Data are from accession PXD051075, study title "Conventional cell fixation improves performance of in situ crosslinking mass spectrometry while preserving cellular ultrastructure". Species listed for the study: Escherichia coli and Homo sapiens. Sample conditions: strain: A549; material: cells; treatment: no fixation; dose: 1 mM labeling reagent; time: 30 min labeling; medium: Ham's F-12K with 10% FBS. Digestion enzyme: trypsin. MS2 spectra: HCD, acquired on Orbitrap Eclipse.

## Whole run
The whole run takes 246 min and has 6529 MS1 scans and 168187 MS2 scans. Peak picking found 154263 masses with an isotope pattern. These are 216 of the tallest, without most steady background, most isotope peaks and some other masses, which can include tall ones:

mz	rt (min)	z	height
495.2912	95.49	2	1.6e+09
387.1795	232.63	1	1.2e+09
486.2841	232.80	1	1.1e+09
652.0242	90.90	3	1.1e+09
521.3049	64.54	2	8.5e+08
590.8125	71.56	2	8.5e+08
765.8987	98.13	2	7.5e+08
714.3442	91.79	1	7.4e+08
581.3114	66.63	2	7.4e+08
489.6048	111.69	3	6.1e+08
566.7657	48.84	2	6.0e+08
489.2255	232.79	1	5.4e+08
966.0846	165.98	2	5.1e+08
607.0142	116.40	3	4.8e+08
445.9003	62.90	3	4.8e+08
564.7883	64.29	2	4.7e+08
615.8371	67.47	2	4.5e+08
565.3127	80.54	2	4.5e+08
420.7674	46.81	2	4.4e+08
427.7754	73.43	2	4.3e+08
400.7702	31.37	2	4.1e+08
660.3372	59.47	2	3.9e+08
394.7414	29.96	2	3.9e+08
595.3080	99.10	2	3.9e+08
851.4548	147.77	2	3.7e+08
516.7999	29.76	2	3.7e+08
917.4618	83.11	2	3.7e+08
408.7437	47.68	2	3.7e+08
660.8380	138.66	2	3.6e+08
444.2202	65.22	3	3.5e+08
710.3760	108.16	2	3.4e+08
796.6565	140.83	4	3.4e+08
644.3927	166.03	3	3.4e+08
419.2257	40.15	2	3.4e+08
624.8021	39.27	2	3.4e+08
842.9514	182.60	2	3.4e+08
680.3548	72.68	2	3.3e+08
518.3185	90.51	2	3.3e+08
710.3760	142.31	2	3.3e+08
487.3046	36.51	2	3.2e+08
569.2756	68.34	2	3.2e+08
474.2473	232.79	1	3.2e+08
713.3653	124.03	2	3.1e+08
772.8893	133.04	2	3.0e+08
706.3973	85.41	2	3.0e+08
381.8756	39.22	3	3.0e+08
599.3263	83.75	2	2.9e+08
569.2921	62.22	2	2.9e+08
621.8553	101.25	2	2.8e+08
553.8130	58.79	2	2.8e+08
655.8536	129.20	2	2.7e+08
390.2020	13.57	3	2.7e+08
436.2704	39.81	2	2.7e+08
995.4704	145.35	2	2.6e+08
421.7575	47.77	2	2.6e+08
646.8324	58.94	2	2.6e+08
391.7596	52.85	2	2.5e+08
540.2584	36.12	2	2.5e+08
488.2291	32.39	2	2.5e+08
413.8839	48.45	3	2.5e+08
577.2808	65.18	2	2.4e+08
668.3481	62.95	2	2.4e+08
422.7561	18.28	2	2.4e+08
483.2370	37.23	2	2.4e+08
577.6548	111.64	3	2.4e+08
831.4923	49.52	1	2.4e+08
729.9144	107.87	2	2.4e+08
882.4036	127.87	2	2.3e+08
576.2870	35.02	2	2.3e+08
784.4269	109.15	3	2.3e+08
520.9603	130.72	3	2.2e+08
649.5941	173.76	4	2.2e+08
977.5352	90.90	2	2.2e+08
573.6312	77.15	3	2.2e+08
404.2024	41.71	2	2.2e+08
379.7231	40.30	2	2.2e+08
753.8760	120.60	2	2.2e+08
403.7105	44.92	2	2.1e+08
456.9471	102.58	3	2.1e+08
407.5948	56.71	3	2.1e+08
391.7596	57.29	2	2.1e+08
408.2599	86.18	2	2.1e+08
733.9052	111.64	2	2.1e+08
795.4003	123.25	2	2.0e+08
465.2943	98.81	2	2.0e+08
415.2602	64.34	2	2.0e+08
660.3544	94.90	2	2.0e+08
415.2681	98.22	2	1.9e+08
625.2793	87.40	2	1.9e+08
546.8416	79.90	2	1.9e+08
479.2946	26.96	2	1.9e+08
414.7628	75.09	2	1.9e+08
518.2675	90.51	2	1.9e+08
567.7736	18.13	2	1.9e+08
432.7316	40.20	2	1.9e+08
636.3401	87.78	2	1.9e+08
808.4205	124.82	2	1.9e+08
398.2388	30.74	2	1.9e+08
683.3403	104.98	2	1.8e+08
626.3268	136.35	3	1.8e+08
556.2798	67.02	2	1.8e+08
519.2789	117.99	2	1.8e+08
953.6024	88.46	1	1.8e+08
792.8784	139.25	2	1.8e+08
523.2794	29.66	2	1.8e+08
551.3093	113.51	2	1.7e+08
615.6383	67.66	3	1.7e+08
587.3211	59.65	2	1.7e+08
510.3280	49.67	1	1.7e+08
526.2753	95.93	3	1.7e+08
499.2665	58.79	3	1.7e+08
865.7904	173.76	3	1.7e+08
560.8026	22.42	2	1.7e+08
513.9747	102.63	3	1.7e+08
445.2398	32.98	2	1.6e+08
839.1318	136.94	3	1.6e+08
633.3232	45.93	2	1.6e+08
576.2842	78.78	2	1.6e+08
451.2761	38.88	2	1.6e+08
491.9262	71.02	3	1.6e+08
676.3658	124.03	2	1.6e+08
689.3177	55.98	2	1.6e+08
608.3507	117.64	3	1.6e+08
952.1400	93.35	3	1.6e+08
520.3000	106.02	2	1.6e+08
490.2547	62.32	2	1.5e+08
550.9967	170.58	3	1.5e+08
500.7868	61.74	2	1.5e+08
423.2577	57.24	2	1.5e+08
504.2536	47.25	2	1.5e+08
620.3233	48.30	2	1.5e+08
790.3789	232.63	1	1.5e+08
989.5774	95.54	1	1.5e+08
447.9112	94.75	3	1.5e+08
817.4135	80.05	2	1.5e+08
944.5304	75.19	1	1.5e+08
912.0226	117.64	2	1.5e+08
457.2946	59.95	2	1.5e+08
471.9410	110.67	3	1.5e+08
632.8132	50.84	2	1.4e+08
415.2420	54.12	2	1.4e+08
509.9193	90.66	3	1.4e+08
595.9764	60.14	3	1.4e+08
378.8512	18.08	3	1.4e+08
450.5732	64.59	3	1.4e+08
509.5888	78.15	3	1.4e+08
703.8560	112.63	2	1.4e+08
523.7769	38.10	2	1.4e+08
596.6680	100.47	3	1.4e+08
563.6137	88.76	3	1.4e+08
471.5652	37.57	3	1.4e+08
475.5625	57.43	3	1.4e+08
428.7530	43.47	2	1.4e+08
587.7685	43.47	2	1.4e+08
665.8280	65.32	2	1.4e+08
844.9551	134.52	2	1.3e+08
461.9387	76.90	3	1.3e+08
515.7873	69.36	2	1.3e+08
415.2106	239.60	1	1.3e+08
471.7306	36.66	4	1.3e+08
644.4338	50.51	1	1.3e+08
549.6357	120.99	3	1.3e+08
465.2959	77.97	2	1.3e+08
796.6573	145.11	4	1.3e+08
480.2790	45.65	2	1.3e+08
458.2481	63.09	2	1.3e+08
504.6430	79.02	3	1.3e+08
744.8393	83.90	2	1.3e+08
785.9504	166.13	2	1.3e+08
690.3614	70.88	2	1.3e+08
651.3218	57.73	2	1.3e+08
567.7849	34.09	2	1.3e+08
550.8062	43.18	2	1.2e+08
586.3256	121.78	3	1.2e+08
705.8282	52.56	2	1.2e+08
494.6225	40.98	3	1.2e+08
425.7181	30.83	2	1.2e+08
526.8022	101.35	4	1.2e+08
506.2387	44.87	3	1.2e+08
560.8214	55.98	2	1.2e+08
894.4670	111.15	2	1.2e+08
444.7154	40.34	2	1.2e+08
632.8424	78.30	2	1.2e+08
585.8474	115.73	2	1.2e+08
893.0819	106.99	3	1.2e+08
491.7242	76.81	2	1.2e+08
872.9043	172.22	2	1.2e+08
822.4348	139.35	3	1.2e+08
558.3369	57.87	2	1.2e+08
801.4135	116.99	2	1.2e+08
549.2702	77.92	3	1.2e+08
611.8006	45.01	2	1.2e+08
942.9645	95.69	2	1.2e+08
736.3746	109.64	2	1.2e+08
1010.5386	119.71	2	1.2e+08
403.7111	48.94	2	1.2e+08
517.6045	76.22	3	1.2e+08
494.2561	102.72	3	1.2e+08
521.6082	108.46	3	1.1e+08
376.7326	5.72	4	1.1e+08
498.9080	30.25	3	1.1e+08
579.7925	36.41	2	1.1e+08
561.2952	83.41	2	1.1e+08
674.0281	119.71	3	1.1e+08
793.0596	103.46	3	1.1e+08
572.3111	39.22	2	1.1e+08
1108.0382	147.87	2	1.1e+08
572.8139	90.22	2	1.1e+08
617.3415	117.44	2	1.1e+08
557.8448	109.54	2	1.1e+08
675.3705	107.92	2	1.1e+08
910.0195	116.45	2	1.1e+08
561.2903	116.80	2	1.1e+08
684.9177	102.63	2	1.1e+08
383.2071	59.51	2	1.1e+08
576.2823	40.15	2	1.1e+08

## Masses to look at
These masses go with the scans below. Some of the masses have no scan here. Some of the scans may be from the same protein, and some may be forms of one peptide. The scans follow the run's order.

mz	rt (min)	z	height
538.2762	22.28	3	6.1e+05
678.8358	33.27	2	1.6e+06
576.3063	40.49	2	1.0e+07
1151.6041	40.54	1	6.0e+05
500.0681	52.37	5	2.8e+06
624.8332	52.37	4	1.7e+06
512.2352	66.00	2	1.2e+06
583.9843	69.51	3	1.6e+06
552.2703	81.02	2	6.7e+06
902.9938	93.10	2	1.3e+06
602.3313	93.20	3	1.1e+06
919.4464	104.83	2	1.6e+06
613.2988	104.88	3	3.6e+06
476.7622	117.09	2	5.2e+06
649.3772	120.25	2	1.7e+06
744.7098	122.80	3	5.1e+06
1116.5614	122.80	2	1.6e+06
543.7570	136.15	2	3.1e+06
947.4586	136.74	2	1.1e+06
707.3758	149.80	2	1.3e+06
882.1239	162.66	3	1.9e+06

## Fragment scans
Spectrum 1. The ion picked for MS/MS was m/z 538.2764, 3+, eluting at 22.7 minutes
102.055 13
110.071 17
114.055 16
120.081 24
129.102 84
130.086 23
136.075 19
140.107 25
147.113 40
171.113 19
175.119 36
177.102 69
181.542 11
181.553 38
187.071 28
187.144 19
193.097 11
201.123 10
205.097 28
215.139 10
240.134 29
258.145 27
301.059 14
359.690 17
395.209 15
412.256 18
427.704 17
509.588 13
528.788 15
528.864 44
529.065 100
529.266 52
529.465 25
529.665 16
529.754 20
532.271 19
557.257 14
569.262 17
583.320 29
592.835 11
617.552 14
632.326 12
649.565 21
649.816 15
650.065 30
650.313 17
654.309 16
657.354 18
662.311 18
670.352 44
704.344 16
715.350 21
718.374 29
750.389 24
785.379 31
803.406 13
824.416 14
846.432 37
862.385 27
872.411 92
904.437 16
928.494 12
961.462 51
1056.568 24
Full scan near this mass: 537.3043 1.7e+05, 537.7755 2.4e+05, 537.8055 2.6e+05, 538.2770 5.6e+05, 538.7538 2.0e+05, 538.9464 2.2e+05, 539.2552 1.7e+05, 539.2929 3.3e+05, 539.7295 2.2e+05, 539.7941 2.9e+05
Top candidate: GGEEK(+56.03)PIGAGEEKQK (0.40)
Fragment assignments:
129.102,y1-H2O
147.113,y1
846.432,y8
718.374,y6
258.145,y2-NH3
1056.568,y10
130.086,y1-NH3
532.271,parent-H2O^3+
359.690,y6^2+
654.309,b6
395.209,y7^2+
528.788,y10^2+
824.416,b8
557.257,b5
102.055,E immonium

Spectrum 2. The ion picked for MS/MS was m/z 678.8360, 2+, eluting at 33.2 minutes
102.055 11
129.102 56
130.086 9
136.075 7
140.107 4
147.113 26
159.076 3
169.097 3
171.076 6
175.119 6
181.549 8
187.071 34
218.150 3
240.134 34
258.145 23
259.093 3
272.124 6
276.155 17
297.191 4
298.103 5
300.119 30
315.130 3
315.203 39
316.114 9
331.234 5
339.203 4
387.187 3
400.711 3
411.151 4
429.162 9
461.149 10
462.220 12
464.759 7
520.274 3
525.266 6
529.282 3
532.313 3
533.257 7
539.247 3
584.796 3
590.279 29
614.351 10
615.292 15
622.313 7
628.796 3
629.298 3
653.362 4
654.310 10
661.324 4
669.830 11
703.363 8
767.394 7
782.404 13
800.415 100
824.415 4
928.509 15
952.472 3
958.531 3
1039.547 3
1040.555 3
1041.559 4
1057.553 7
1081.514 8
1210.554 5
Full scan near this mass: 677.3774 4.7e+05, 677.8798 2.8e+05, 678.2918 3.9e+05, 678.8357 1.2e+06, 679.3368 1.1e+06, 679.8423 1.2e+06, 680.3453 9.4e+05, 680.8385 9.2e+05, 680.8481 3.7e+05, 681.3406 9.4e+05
Top candidate: GGEEK(+56.03)PIGAGEEK (0.90)
Fragment assignments:
800.415,y8
129.102,y1-H2O
187.071,int. GE
590.279,y6
147.113,y1
258.145,y2-H2O
276.155,y2
782.404,y8-H2O
462.220,y4
102.055,E immonium
669.830,parent-H2O^2+
654.310,b6
316.114,int. GEE
130.086,y1-NH3
1081.514,b11
703.363,y7
767.394,b7
533.257,y5
525.266,int. PIGAGE
298.103,int. GEE-H2O
1210.554,b12
824.415,b8
339.203,int. PIGA
259.093,int. EE
952.472,b10
315.130,int. GAGE
400.711,y8^2+
539.247,b5-H2O
159.076,int. GE-CO
387.187,y3-H2O

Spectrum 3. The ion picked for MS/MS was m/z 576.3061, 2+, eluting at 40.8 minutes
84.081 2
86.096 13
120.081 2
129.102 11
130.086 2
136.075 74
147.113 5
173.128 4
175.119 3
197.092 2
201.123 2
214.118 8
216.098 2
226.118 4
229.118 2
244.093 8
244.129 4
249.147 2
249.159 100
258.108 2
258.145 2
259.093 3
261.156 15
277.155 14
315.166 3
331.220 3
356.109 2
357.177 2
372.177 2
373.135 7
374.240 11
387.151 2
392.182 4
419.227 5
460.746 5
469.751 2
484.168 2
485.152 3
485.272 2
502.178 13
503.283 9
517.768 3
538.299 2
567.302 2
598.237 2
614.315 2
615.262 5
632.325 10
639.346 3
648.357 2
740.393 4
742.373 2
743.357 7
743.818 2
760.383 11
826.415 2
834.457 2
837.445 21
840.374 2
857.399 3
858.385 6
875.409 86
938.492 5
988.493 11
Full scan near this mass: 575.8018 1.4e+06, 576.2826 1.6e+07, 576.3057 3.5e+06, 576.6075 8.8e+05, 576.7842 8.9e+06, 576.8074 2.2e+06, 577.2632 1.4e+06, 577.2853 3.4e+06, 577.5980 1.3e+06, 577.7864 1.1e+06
Top candidate: VNTPTTTVYR (0.99)
Fragment assignments:
136.075,Y immonium
837.445,y7
214.118,b2
460.746,y8-H2O^2+
938.492,y8
419.227,y7^2+
740.393,y6
639.346,y5
175.119,y1
315.166,b3
517.768,y9-H2O^2+
538.299,y4
614.315,b6
567.302,parent-H2O^2+
469.751,y8^2+
197.092,b2-NH3
Likely interfering peptide: YIDQEELNK (2+), giving y1 147.113, y2 261.156, b2 277.155, y3 374.240, b3 392.182, y4 503.283, y5 632.325, y6 760.383, y7 875.409, y8 988.493

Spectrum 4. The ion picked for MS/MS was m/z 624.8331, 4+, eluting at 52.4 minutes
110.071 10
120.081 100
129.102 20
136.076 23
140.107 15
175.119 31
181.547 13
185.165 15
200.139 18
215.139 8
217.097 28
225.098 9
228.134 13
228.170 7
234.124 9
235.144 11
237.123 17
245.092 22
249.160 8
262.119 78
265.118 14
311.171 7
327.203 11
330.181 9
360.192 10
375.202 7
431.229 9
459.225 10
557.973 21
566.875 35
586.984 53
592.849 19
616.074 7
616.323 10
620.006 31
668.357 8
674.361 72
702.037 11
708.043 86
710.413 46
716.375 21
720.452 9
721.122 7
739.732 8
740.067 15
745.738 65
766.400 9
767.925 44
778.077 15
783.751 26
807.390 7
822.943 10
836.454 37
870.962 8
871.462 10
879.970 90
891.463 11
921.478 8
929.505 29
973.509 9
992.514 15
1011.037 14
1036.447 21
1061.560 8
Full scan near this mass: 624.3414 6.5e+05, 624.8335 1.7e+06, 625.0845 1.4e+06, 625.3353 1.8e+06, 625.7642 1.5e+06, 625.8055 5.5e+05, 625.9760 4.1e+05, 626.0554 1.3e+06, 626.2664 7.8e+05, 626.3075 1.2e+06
Top candidate: FNLTYVSHDGDDKKRPVIVHR (0.99)
Fragment assignments:
120.081,F immonium
879.970,y15^2+
708.043,y18^3+
262.119,b2
674.361,y17^3+
745.738,y19^3+
586.984,y15^3+
710.413,y12^2+
767.925,y13^2+
836.454,y14^2+
566.875,y9^2+
620.006,y16^3+
175.119,y1
929.505,y16^2+
783.751,y20^3+
136.076,Y immonium
245.092,b2-NH3
557.973,y14^3+
200.139,int. NL-CO
237.123,int. TY-CO
265.118,int. TY
1011.037,y17^2+
228.134,int. NL
871.462,y15-NH3^2+
459.225,b4-NH3
110.071,H immonium
234.124,a2
225.098,int. SH
720.452,y6
1061.560,y18^2+
215.139,int. LT
870.962,y15-H2O^2+
375.202,b3

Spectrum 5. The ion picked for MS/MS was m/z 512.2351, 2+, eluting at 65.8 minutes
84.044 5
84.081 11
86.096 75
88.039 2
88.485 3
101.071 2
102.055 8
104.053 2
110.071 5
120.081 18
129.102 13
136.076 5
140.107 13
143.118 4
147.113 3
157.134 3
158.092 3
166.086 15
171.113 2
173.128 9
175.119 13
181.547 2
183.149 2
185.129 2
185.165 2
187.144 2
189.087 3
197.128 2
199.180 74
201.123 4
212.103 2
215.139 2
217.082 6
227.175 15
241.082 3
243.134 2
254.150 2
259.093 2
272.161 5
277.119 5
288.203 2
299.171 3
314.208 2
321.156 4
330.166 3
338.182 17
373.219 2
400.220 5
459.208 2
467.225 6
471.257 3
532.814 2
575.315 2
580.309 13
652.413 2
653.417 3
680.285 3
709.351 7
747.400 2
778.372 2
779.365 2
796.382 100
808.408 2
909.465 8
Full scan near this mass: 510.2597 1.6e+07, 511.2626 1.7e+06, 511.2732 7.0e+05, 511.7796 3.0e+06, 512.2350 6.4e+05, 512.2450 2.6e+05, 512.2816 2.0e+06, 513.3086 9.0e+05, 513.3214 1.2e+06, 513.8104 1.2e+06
Top candidate: SK(+56.03)QAEEEF (0.40)
Fragment assignments:
120.081,F immonium
166.086,y1
102.055,E immonium
84.044,E-H2O immonium
277.119,y2-H2O
272.161,b2
400.220,b3
471.257,b4
254.150,b2-H2O
101.071,Q immonium

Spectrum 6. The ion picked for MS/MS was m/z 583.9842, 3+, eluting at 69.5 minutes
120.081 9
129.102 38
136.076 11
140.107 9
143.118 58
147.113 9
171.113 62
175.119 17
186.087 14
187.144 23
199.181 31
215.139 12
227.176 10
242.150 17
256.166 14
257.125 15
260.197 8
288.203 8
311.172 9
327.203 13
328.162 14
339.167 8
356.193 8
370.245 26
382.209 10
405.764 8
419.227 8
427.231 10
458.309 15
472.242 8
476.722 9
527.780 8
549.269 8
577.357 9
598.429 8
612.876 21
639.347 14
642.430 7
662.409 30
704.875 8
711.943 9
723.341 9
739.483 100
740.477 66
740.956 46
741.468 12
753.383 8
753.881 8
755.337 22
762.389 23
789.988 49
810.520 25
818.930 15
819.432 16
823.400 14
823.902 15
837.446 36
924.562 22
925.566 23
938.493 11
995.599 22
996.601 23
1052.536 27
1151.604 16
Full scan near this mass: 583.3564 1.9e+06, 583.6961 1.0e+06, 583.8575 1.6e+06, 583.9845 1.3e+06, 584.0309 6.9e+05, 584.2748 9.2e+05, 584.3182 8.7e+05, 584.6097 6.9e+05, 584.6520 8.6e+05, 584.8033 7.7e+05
Compared with scan 3, this peptide measures about 598.33 Da heavier. Recurring here: that scan's y1, y5, y7, y7^2+ and y8.
Top candidate: ILN(+0.98)EKVNTPTTTVYR (0.99)
Fragment assignments:
837.446,y7
199.181,a2
1052.536,y9
762.389,y13^2+
175.119,y1
819.432,y7-H2O
1151.604,y10
818.930,y14^2+
639.347,y5
136.076,Y immonium
938.493,y8
227.176,b2
311.172,y5-H2O^2+
704.875,y12^2+
753.881,y13-NH3^2+
472.242,int. N(+0.98)EKV
419.227,y7^2+
753.383,y13-H2O^2+

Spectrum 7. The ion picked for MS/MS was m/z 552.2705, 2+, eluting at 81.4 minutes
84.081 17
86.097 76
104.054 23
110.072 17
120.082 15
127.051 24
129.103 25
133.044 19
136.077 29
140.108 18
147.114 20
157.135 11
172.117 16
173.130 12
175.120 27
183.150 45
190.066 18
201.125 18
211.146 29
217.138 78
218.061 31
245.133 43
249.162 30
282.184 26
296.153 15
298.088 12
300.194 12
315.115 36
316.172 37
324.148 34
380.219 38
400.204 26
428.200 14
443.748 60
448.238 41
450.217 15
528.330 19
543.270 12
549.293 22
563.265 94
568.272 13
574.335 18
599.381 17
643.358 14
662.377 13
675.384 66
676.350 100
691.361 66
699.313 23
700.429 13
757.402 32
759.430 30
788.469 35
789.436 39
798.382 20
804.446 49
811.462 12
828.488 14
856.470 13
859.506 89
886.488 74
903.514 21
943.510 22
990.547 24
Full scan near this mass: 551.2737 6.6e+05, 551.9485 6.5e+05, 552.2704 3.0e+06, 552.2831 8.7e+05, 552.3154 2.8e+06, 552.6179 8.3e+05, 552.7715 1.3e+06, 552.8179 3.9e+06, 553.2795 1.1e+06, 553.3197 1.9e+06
Top candidate: C(+57.02)GPLIDLC(+57.02)R (0.99)
Fragment assignments:
676.350,y5
563.265,y4
86.097,L/I immonium
886.488,y7
443.748,y7^2+
448.238,y3
789.436,y6
315.115,b3
218.061,b2
175.120,y1
400.204,a4
943.510,y8
133.044,a1
190.066,a2
428.200,b4
543.270,parent-H2O^2+
Likely interfering peptide: HWPFMVVNDAGRPK (3+), giving y1 147.114, b2 324.148, y5 528.330, b4 568.272, y6 643.358, b5 699.313, y7 757.402, b6 798.382, y8 856.470

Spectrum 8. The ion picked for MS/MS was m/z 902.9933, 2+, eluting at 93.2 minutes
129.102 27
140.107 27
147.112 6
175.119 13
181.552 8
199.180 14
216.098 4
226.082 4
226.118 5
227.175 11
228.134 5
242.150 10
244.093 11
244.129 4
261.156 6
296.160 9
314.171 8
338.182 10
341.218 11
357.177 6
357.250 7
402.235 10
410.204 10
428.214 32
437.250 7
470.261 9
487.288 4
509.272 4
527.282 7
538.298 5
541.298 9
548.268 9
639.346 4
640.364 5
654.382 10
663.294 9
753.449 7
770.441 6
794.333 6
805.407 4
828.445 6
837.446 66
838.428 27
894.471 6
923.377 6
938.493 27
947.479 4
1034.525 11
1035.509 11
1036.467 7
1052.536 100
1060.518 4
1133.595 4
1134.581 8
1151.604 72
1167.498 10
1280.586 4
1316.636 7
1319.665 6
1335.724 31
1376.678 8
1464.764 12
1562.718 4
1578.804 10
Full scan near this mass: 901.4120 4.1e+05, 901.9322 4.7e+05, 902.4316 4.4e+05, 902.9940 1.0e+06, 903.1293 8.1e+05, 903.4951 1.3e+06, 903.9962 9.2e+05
Compared with scan 6, the neutral mass is about 55.04 Da heavier. The peaks in common include scan 6's b2, y1, y5, y7, y8, y9 and y10.
Top candidate: ILNEK(+56.03)VNTPTTTVYR (0.90)
Fragment assignments:
1052.536,y9
1151.604,y10
837.446,y7
428.214,int. NEK(+56.03)
1335.724,y11
938.493,y8
199.180,a2
175.119,y1
1464.764,y12
227.175,b2
1034.525,y9-H2O
244.093,int. NE
1035.509,y9-NH3
341.218,b3
1578.804,y13
410.204,int. NEK(+56.03)-H2O
338.182,y2
654.382,b5
470.261,b4
541.298,int. LNEK(+56.03)
296.160,int. EK(+56.03)-H2O
314.171,int. EK(+56.03)
1134.581,y10-NH3
527.282,int. NEK(+56.03)V
753.449,b6
437.250,y3
357.177,int. LNE
894.471,parent-NH3^2+
538.298,y4
228.134,int. LN
216.098,int. NT
639.346,y5
1133.595,y10-H2O
226.082,int. NE-H2O

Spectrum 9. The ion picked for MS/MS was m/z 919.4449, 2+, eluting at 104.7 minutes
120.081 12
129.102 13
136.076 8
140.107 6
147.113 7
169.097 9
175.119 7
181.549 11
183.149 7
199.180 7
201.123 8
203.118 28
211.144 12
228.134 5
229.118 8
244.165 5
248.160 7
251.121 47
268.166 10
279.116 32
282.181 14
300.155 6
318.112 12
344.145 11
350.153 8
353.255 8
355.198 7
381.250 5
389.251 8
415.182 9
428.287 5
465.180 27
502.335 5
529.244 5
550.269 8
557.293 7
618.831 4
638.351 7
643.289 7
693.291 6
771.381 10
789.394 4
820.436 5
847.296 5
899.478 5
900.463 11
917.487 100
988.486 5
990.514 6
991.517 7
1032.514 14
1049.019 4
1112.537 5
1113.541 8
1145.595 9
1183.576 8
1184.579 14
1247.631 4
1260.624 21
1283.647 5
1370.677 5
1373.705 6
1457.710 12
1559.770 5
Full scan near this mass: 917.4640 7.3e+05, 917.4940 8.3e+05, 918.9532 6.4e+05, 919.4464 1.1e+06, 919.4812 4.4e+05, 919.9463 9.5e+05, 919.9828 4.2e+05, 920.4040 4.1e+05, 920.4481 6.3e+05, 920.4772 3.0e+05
Top candidate: FMADIDLDPGC(+57.02)TLNKK (0.99)
Fragment assignments:
917.487,y8
251.121,a2
279.116,b2
465.180,b4
1260.624,y11
1032.514,y9
129.102,y1-H2O
318.112,int. MAD
120.081,F immonium
344.145,int. DID
900.463,y8-NH3
771.381,y14-H2O^2+
1145.595,y10
415.182,int. ADID
201.123,int. DI-CO
350.153,b3
389.251,y3
229.118,int. DI
147.113,y1
643.289,int. PGC(+57.02)TLN
693.291,b6
300.155,int. ADI
1373.705,y12
502.335,y4
1559.770,y14
529.244,int. PGC(+57.02)TL
820.436,y7
899.478,y8-H2O
228.134,int. LN
Likely interfering peptide: LPAVSSVAC(+57.02)GASVGYAVTK (2+), giving b2 211.144, y2 248.160, b3 282.181, b4 381.250, y6 638.351, y11 1112.537, y12 1183.576

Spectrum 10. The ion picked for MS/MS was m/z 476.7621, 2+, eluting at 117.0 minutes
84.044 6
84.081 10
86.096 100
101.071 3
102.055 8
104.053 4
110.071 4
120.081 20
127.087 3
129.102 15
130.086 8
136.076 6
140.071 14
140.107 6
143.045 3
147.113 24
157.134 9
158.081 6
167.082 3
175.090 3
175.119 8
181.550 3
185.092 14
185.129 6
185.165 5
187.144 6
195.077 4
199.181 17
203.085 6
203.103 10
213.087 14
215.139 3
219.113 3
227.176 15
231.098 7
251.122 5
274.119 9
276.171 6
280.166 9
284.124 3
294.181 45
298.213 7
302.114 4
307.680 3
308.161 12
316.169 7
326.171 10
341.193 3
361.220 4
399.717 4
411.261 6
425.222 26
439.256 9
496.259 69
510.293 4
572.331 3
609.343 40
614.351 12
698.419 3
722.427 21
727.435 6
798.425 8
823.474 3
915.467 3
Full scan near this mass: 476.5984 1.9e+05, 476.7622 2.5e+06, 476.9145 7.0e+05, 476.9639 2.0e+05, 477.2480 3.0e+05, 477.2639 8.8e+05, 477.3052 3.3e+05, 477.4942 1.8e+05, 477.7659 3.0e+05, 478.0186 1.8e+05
Top candidate: ETLLAMFK (0.99)
Fragment assignments:
86.096,L/I immonium
496.259,y4
294.181,y2
609.343,y5
425.222,y3
147.113,y1
722.427,y6
120.081,F immonium
199.181,int. LL-CO
129.102,y1-H2O
227.176,int. LL
213.087,b2-H2O
326.171,b3-H2O
203.103,a2
84.081,K-NH3 immonium
439.256,b4-H2O
157.134,int. LA-CO
130.086,y1-NH3
102.055,a1
316.169,int. LAM
298.213,int. LLA
231.098,b2
84.044,E-H2O immonium
203.085,int. AM
185.129,int. LA
276.171,y2-H2O
187.144,int. TL-CO
104.053,M immonium
510.293,b5-H2O
215.139,int. TL
175.090,int. AM-CO
823.474,y7

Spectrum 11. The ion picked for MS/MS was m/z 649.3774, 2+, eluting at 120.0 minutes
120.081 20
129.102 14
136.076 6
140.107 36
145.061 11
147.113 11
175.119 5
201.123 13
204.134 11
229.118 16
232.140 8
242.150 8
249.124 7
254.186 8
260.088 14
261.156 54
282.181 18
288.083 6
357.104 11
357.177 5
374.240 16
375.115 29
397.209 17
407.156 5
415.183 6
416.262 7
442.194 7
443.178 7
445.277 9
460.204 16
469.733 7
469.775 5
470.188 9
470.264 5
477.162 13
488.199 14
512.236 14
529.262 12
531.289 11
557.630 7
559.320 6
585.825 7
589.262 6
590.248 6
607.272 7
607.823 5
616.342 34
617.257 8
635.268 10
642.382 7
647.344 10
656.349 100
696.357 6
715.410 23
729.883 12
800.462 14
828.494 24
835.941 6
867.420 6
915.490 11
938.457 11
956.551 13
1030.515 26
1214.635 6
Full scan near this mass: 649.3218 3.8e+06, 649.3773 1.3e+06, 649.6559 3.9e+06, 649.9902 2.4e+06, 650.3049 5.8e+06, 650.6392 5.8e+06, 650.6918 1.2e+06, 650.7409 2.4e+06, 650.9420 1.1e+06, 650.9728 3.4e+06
Top candidate: IDIQIK(+56.03)DAIGR (0.90)
Fragment assignments:
828.494,y7
715.410,y6
229.118,b2
201.123,a2
956.551,y8
531.289,y5
232.140,y2
416.262,y4
470.264,b4
175.119,y1
469.775,y8-H2O^2+

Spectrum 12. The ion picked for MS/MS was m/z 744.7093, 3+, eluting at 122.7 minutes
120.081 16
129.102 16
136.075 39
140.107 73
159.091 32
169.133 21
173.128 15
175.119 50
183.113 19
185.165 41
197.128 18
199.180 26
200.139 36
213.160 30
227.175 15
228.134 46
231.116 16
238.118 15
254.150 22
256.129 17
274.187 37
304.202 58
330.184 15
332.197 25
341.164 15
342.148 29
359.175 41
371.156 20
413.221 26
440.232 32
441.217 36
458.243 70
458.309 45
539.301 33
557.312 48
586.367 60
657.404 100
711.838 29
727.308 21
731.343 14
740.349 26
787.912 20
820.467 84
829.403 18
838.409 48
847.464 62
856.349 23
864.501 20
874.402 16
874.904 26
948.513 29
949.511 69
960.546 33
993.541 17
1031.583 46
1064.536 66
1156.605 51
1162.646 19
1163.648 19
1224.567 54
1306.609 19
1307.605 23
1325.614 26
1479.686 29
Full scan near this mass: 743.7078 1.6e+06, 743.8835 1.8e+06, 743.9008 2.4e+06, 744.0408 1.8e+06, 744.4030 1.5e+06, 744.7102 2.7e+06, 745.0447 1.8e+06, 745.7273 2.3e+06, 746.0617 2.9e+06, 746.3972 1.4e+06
Top candidate: QVMVVPVGPTC(+57.02)DEYAQK(+56.03)VR (0.90)
Fragment assignments:
657.404,y5
820.467,y6
458.243,b4
949.511,y7
1064.536,y8
586.367,y4
1224.567,y9
175.119,y1
557.312,b5
838.409,y14^2+
228.134,b2
458.309,y3
359.175,b3
136.075,Y immonium
274.187,y2
200.139,a2
441.217,b4-NH3
539.301,b5-H2O
440.232,b4-H2O
1479.686,y12
342.148,b3-NH3
711.838,y11^2+
740.349,y12^2+
1325.614,y10
1307.605,y10-H2O
254.150,int. PVG
169.133,int. VP-CO
197.128,int. VP
829.403,y14-H2O^2+
256.129,int. GPT
231.116,int. VM
341.164,b3-H2O
330.184,int. VMV
238.118,int. GPT-H2O
731.343,y12-H2O^2+

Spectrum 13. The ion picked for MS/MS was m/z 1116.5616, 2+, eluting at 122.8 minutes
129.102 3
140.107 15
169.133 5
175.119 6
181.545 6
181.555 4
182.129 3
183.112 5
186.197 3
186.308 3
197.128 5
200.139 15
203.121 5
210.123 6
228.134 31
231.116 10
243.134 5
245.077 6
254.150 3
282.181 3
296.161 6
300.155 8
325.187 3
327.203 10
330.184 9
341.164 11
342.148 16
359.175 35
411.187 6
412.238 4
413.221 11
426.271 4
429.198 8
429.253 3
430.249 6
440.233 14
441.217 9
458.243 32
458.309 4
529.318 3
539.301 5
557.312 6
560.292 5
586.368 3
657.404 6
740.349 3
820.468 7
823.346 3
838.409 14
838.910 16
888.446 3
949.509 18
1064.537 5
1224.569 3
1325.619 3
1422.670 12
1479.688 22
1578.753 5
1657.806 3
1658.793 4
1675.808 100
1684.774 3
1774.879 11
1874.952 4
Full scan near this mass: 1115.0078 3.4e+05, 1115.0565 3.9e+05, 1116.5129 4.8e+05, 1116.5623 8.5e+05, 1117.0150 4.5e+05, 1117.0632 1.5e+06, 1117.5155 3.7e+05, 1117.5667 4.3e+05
The same neutral mass as scan 12, at another charge and at about the same time. Shared peaks include scan 12's y6, y7, y8, y9, y10, y12, y12^2+ and y14^2+.
Top candidate: QVMVVPVGPTC(+57.02)DEYAQK(+56.03)VR (0.90)
Fragment assignments:
1675.808,y14
359.175,b3
458.243,b4
228.134,b2
1479.688,y12
949.509,y7
838.910,y14^2+ iso1
342.148,b3-NH3
200.139,a2
440.233,b4-H2O
838.409,y14^2+
1422.670,y11
341.164,b3-H2O
1774.879,y15
231.116,int. VM
330.184,int. VMV
441.217,b4-NH3
820.468,y6
210.123,b2-H2O
557.312,b5
430.249,a4
175.119,y1
245.077,int. DE
657.404,y5
169.133,int. VP-CO
1064.537,y8
1578.753,y13
203.121,int. VM-CO
539.301,b5-H2O
197.128,int. VP
1658.793,y14-NH3
458.309,y3
1224.569,y9
529.318,a5
1657.806,y14-H2O
254.150,int. PVG
740.349,y12^2+
586.368,y4
429.253,int. VMVV
1325.619,y10

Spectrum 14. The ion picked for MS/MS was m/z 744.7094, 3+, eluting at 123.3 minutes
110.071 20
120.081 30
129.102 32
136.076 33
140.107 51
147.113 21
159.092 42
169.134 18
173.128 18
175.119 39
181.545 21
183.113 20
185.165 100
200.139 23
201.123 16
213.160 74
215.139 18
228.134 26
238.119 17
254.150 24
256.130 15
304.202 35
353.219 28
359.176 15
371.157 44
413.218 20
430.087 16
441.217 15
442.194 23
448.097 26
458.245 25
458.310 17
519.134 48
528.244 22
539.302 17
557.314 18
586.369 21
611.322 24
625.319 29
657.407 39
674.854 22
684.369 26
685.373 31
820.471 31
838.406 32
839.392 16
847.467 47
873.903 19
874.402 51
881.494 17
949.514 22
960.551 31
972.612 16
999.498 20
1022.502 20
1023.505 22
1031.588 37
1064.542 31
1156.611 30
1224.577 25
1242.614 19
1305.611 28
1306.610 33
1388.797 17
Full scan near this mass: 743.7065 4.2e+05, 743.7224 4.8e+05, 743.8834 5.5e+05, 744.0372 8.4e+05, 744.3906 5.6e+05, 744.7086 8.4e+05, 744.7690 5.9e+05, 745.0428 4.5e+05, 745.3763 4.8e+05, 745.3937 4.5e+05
Same precursor as scan 12. The peaks in common include that scan's y3, y4, y5, y6, y7, y8, y9 and y14^2+.
Top candidate: QVMVVPVGPTC(+57.02)DEYAQK(+56.03)VR (0.90)
Fragment assignments:
657.407,y5
175.119,y1
136.076,Y immonium
838.406,y14^2+
1064.542,y8
820.471,y6
625.319,y16^3+
353.219,int. VPVG
228.134,b2
458.245,b4
1224.577,y9
254.150,int. PVG
200.139,a2
949.514,y7
586.369,y4
557.314,b5
539.302,b5-H2O
238.119,int. GPT-H2O
458.310,y3
359.176,b3
441.217,b4-NH3
256.130,int. GPT

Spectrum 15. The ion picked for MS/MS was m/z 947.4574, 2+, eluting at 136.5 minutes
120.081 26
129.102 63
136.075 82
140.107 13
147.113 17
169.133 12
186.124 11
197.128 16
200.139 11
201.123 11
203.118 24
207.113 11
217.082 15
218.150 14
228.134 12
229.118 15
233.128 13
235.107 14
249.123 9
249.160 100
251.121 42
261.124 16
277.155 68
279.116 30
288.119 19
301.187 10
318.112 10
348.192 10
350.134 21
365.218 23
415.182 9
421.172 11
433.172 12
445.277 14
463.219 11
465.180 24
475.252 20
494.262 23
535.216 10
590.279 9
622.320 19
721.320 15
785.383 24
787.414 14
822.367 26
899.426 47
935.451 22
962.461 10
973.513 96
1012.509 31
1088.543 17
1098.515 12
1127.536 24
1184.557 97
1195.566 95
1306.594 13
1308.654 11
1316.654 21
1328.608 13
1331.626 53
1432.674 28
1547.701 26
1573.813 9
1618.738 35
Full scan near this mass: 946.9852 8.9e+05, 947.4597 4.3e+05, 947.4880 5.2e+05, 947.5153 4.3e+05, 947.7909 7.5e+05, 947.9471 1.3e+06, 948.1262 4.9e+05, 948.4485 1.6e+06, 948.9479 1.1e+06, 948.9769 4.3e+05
Top candidate: FMADIDLDPGC(+57.02)TLNK(+56.03)K (0.40)
Fragment assignments:
973.513,y8
129.102,y1-H2O
251.121,a2
279.116,b2
120.081,F immonium
465.180,b4
1316.654,y11
147.113,y1
1088.543,y9
445.277,y3

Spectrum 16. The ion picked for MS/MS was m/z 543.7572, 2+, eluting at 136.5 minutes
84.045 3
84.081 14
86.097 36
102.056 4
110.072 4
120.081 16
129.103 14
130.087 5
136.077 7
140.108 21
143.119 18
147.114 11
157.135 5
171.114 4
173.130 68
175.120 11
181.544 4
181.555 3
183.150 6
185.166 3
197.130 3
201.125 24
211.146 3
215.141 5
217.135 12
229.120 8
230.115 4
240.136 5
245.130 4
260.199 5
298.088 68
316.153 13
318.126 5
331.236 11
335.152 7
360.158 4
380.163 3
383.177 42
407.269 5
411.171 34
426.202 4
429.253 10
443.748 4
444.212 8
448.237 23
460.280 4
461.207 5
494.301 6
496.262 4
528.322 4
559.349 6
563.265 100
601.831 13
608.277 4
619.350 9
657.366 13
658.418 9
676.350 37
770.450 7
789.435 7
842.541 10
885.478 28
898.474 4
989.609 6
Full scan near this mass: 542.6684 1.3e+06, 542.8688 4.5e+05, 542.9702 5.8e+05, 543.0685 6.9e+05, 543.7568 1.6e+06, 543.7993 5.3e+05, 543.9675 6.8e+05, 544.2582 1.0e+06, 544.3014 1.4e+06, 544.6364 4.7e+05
Relative to scan 7, this peptide measures about 17.03 Da lighter. Shared peaks include that scan's y1, y3, y4, y5, y6 and y7^2+. Moved by the same mass: that scan's b3 to 298.088, b4 to 411.171.
Top candidate: C(+39.99)GPLIDLC(+57.02)R (0.75)
Fragment assignments:
563.265,y4
298.088,b3
383.177,a4
676.350,y5
86.097,L/I immonium
411.171,b4
448.237,y3
175.120,y1
789.435,y6
335.152,y2
318.126,y2-NH3
443.748,y7^2+

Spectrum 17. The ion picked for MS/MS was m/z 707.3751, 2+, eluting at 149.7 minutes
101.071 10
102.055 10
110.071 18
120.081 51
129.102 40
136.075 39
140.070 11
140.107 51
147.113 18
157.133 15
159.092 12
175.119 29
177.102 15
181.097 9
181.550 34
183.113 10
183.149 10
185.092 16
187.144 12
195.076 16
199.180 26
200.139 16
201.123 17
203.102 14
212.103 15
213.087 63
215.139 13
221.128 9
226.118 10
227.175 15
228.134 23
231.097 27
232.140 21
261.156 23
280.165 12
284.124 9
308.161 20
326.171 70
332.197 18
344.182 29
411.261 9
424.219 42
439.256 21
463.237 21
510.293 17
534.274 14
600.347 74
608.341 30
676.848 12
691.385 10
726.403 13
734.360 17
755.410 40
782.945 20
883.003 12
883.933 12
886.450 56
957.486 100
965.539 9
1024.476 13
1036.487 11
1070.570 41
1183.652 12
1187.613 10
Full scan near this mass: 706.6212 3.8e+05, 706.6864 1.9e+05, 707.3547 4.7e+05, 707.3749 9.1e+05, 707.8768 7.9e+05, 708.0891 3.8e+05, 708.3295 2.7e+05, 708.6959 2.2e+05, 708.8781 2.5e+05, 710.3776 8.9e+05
Relative to scan 10, the neutral mass is about 461.23 Da heavier. Recurring here: that scan's b2 and y1. Shifted by that mass: scan 10's y2 to 755.410 (y5 here), y3 to 886.450 (y6 here), y4 to 957.486 (y7 here), y5 to 1070.570 (y8 here), y6 to 1183.652 (y9 here).
Top candidate: ETLLAMFK(+56.03)YNK (0.90)
Fragment assignments:
957.486,y7
326.171,b3-H2O
213.087,b2-H2O
886.450,y6
120.081,F immonium
424.219,y3
1070.570,y8
755.410,y5
129.102,y1-H2O
136.075,Y immonium
608.341,y4
344.182,b3
231.097,b2
199.180,int. LL-CO
261.156,y2
439.256,b4-H2O
463.237,int. MFK(+56.03)
147.113,y1
332.197,int. FK(+56.03)
510.293,b5-H2O
227.175,int. LL
203.102,a2
534.274,int. AMFK(+56.03)
215.139,int. TL
1183.652,y9
187.144,int. TL-CO
102.055,a1

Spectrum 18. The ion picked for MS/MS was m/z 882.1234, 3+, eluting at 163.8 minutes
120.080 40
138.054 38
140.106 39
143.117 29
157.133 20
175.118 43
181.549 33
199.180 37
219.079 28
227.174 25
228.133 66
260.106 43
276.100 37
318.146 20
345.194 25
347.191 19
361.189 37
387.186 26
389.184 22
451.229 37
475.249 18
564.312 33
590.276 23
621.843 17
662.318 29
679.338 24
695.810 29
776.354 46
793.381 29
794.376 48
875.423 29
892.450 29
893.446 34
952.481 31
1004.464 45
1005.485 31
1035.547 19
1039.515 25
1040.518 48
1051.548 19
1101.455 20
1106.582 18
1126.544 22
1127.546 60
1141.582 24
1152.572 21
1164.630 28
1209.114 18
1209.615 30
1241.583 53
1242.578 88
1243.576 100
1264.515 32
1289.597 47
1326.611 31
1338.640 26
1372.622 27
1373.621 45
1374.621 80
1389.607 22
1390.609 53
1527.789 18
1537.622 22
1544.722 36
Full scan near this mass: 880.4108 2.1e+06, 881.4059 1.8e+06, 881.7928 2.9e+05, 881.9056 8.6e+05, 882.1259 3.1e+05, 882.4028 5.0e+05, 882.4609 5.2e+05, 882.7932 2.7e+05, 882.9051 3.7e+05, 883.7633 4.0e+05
Top candidate: LNLSTRPEK(+56.03)FLGDIEVWDQAEK (0.85)
Fragment assignments:
228.133,b2
1289.597,y11
776.354,y6
1004.464,y8
120.080,F immonium
1209.615,y20^2+ iso1
875.423,y7
590.276,y5
1152.572,y19^2+
347.191,y3
1209.114,y20^2+
475.249,y4
621.843,b10^2+

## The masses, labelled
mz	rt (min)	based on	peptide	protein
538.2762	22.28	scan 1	GGEEK(+56.03)PIGAGEEKQK (only a guess)	TARS1, if the peptide is right
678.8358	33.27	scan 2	GGEEK(+56.03)PIGAGEEK	TARS1
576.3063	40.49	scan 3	VNTPTTTVYR	TARS1
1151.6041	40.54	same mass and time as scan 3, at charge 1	VNTPTTTVYR	TARS1
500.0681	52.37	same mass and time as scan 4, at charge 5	FNLTYVSHDGDDKKRPVIVHR	TARS1
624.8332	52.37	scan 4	FNLTYVSHDGDDKKRPVIVHR	TARS1
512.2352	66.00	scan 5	SK(+56.03)QAEEEF (only a guess)	TARS1, if the peptide is right
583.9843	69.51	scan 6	ILN(+0.98)EKVNTPTTTVYR	TARS1
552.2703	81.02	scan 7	C(+57.02)GPLIDLC(+57.02)R	TARS1
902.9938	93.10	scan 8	ILNEK(+56.03)VNTPTTTVYR	TARS1
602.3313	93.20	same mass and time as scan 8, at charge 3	ILNEK(+56.03)VNTPTTTVYR	TARS1
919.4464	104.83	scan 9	FMADIDLDPGC(+57.02)TLNKK	TARS1
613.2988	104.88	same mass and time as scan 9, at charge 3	FMADIDLDPGC(+57.02)TLNKK	TARS1
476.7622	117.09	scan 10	ETLLAMFK	TARS1
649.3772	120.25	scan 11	IDIQIK(+56.03)DAIGR	TARS1
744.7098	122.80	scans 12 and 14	QVMVVPVGPTC(+57.02)DEYAQK(+56.03)VR	TARS1
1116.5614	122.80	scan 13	QVMVVPVGPTC(+57.02)DEYAQK(+56.03)VR	TARS1
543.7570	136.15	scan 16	C(+39.99)GPLIDLC(+57.02)R (uncertain)	TARS1, if the peptide is right
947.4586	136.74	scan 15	FMADIDLDPGC(+57.02)TLNK(+56.03)K (only a guess)	TARS1, if the peptide is right
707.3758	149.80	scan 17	ETLLAMFK(+56.03)YNK	TARS1
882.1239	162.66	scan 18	LNLSTRPEK(+56.03)FLGDIEVWDQAEK	TARS1

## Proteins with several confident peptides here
- Scans 2, 3, 4, 6, 7, 8, 9, 10, 11, 12, 13, 14, 17 and 18: 11 peptides of Threonine--tRNA ligase 1, cytoplasmic (TARS1, P26639). These scans cover residues 14-26, 224-234, 239-262, 496-517, 544-554, 571-591, 620-638 and 646-661 of its 723 residues. Scans 1, 5, 15 and 16 may belong here too.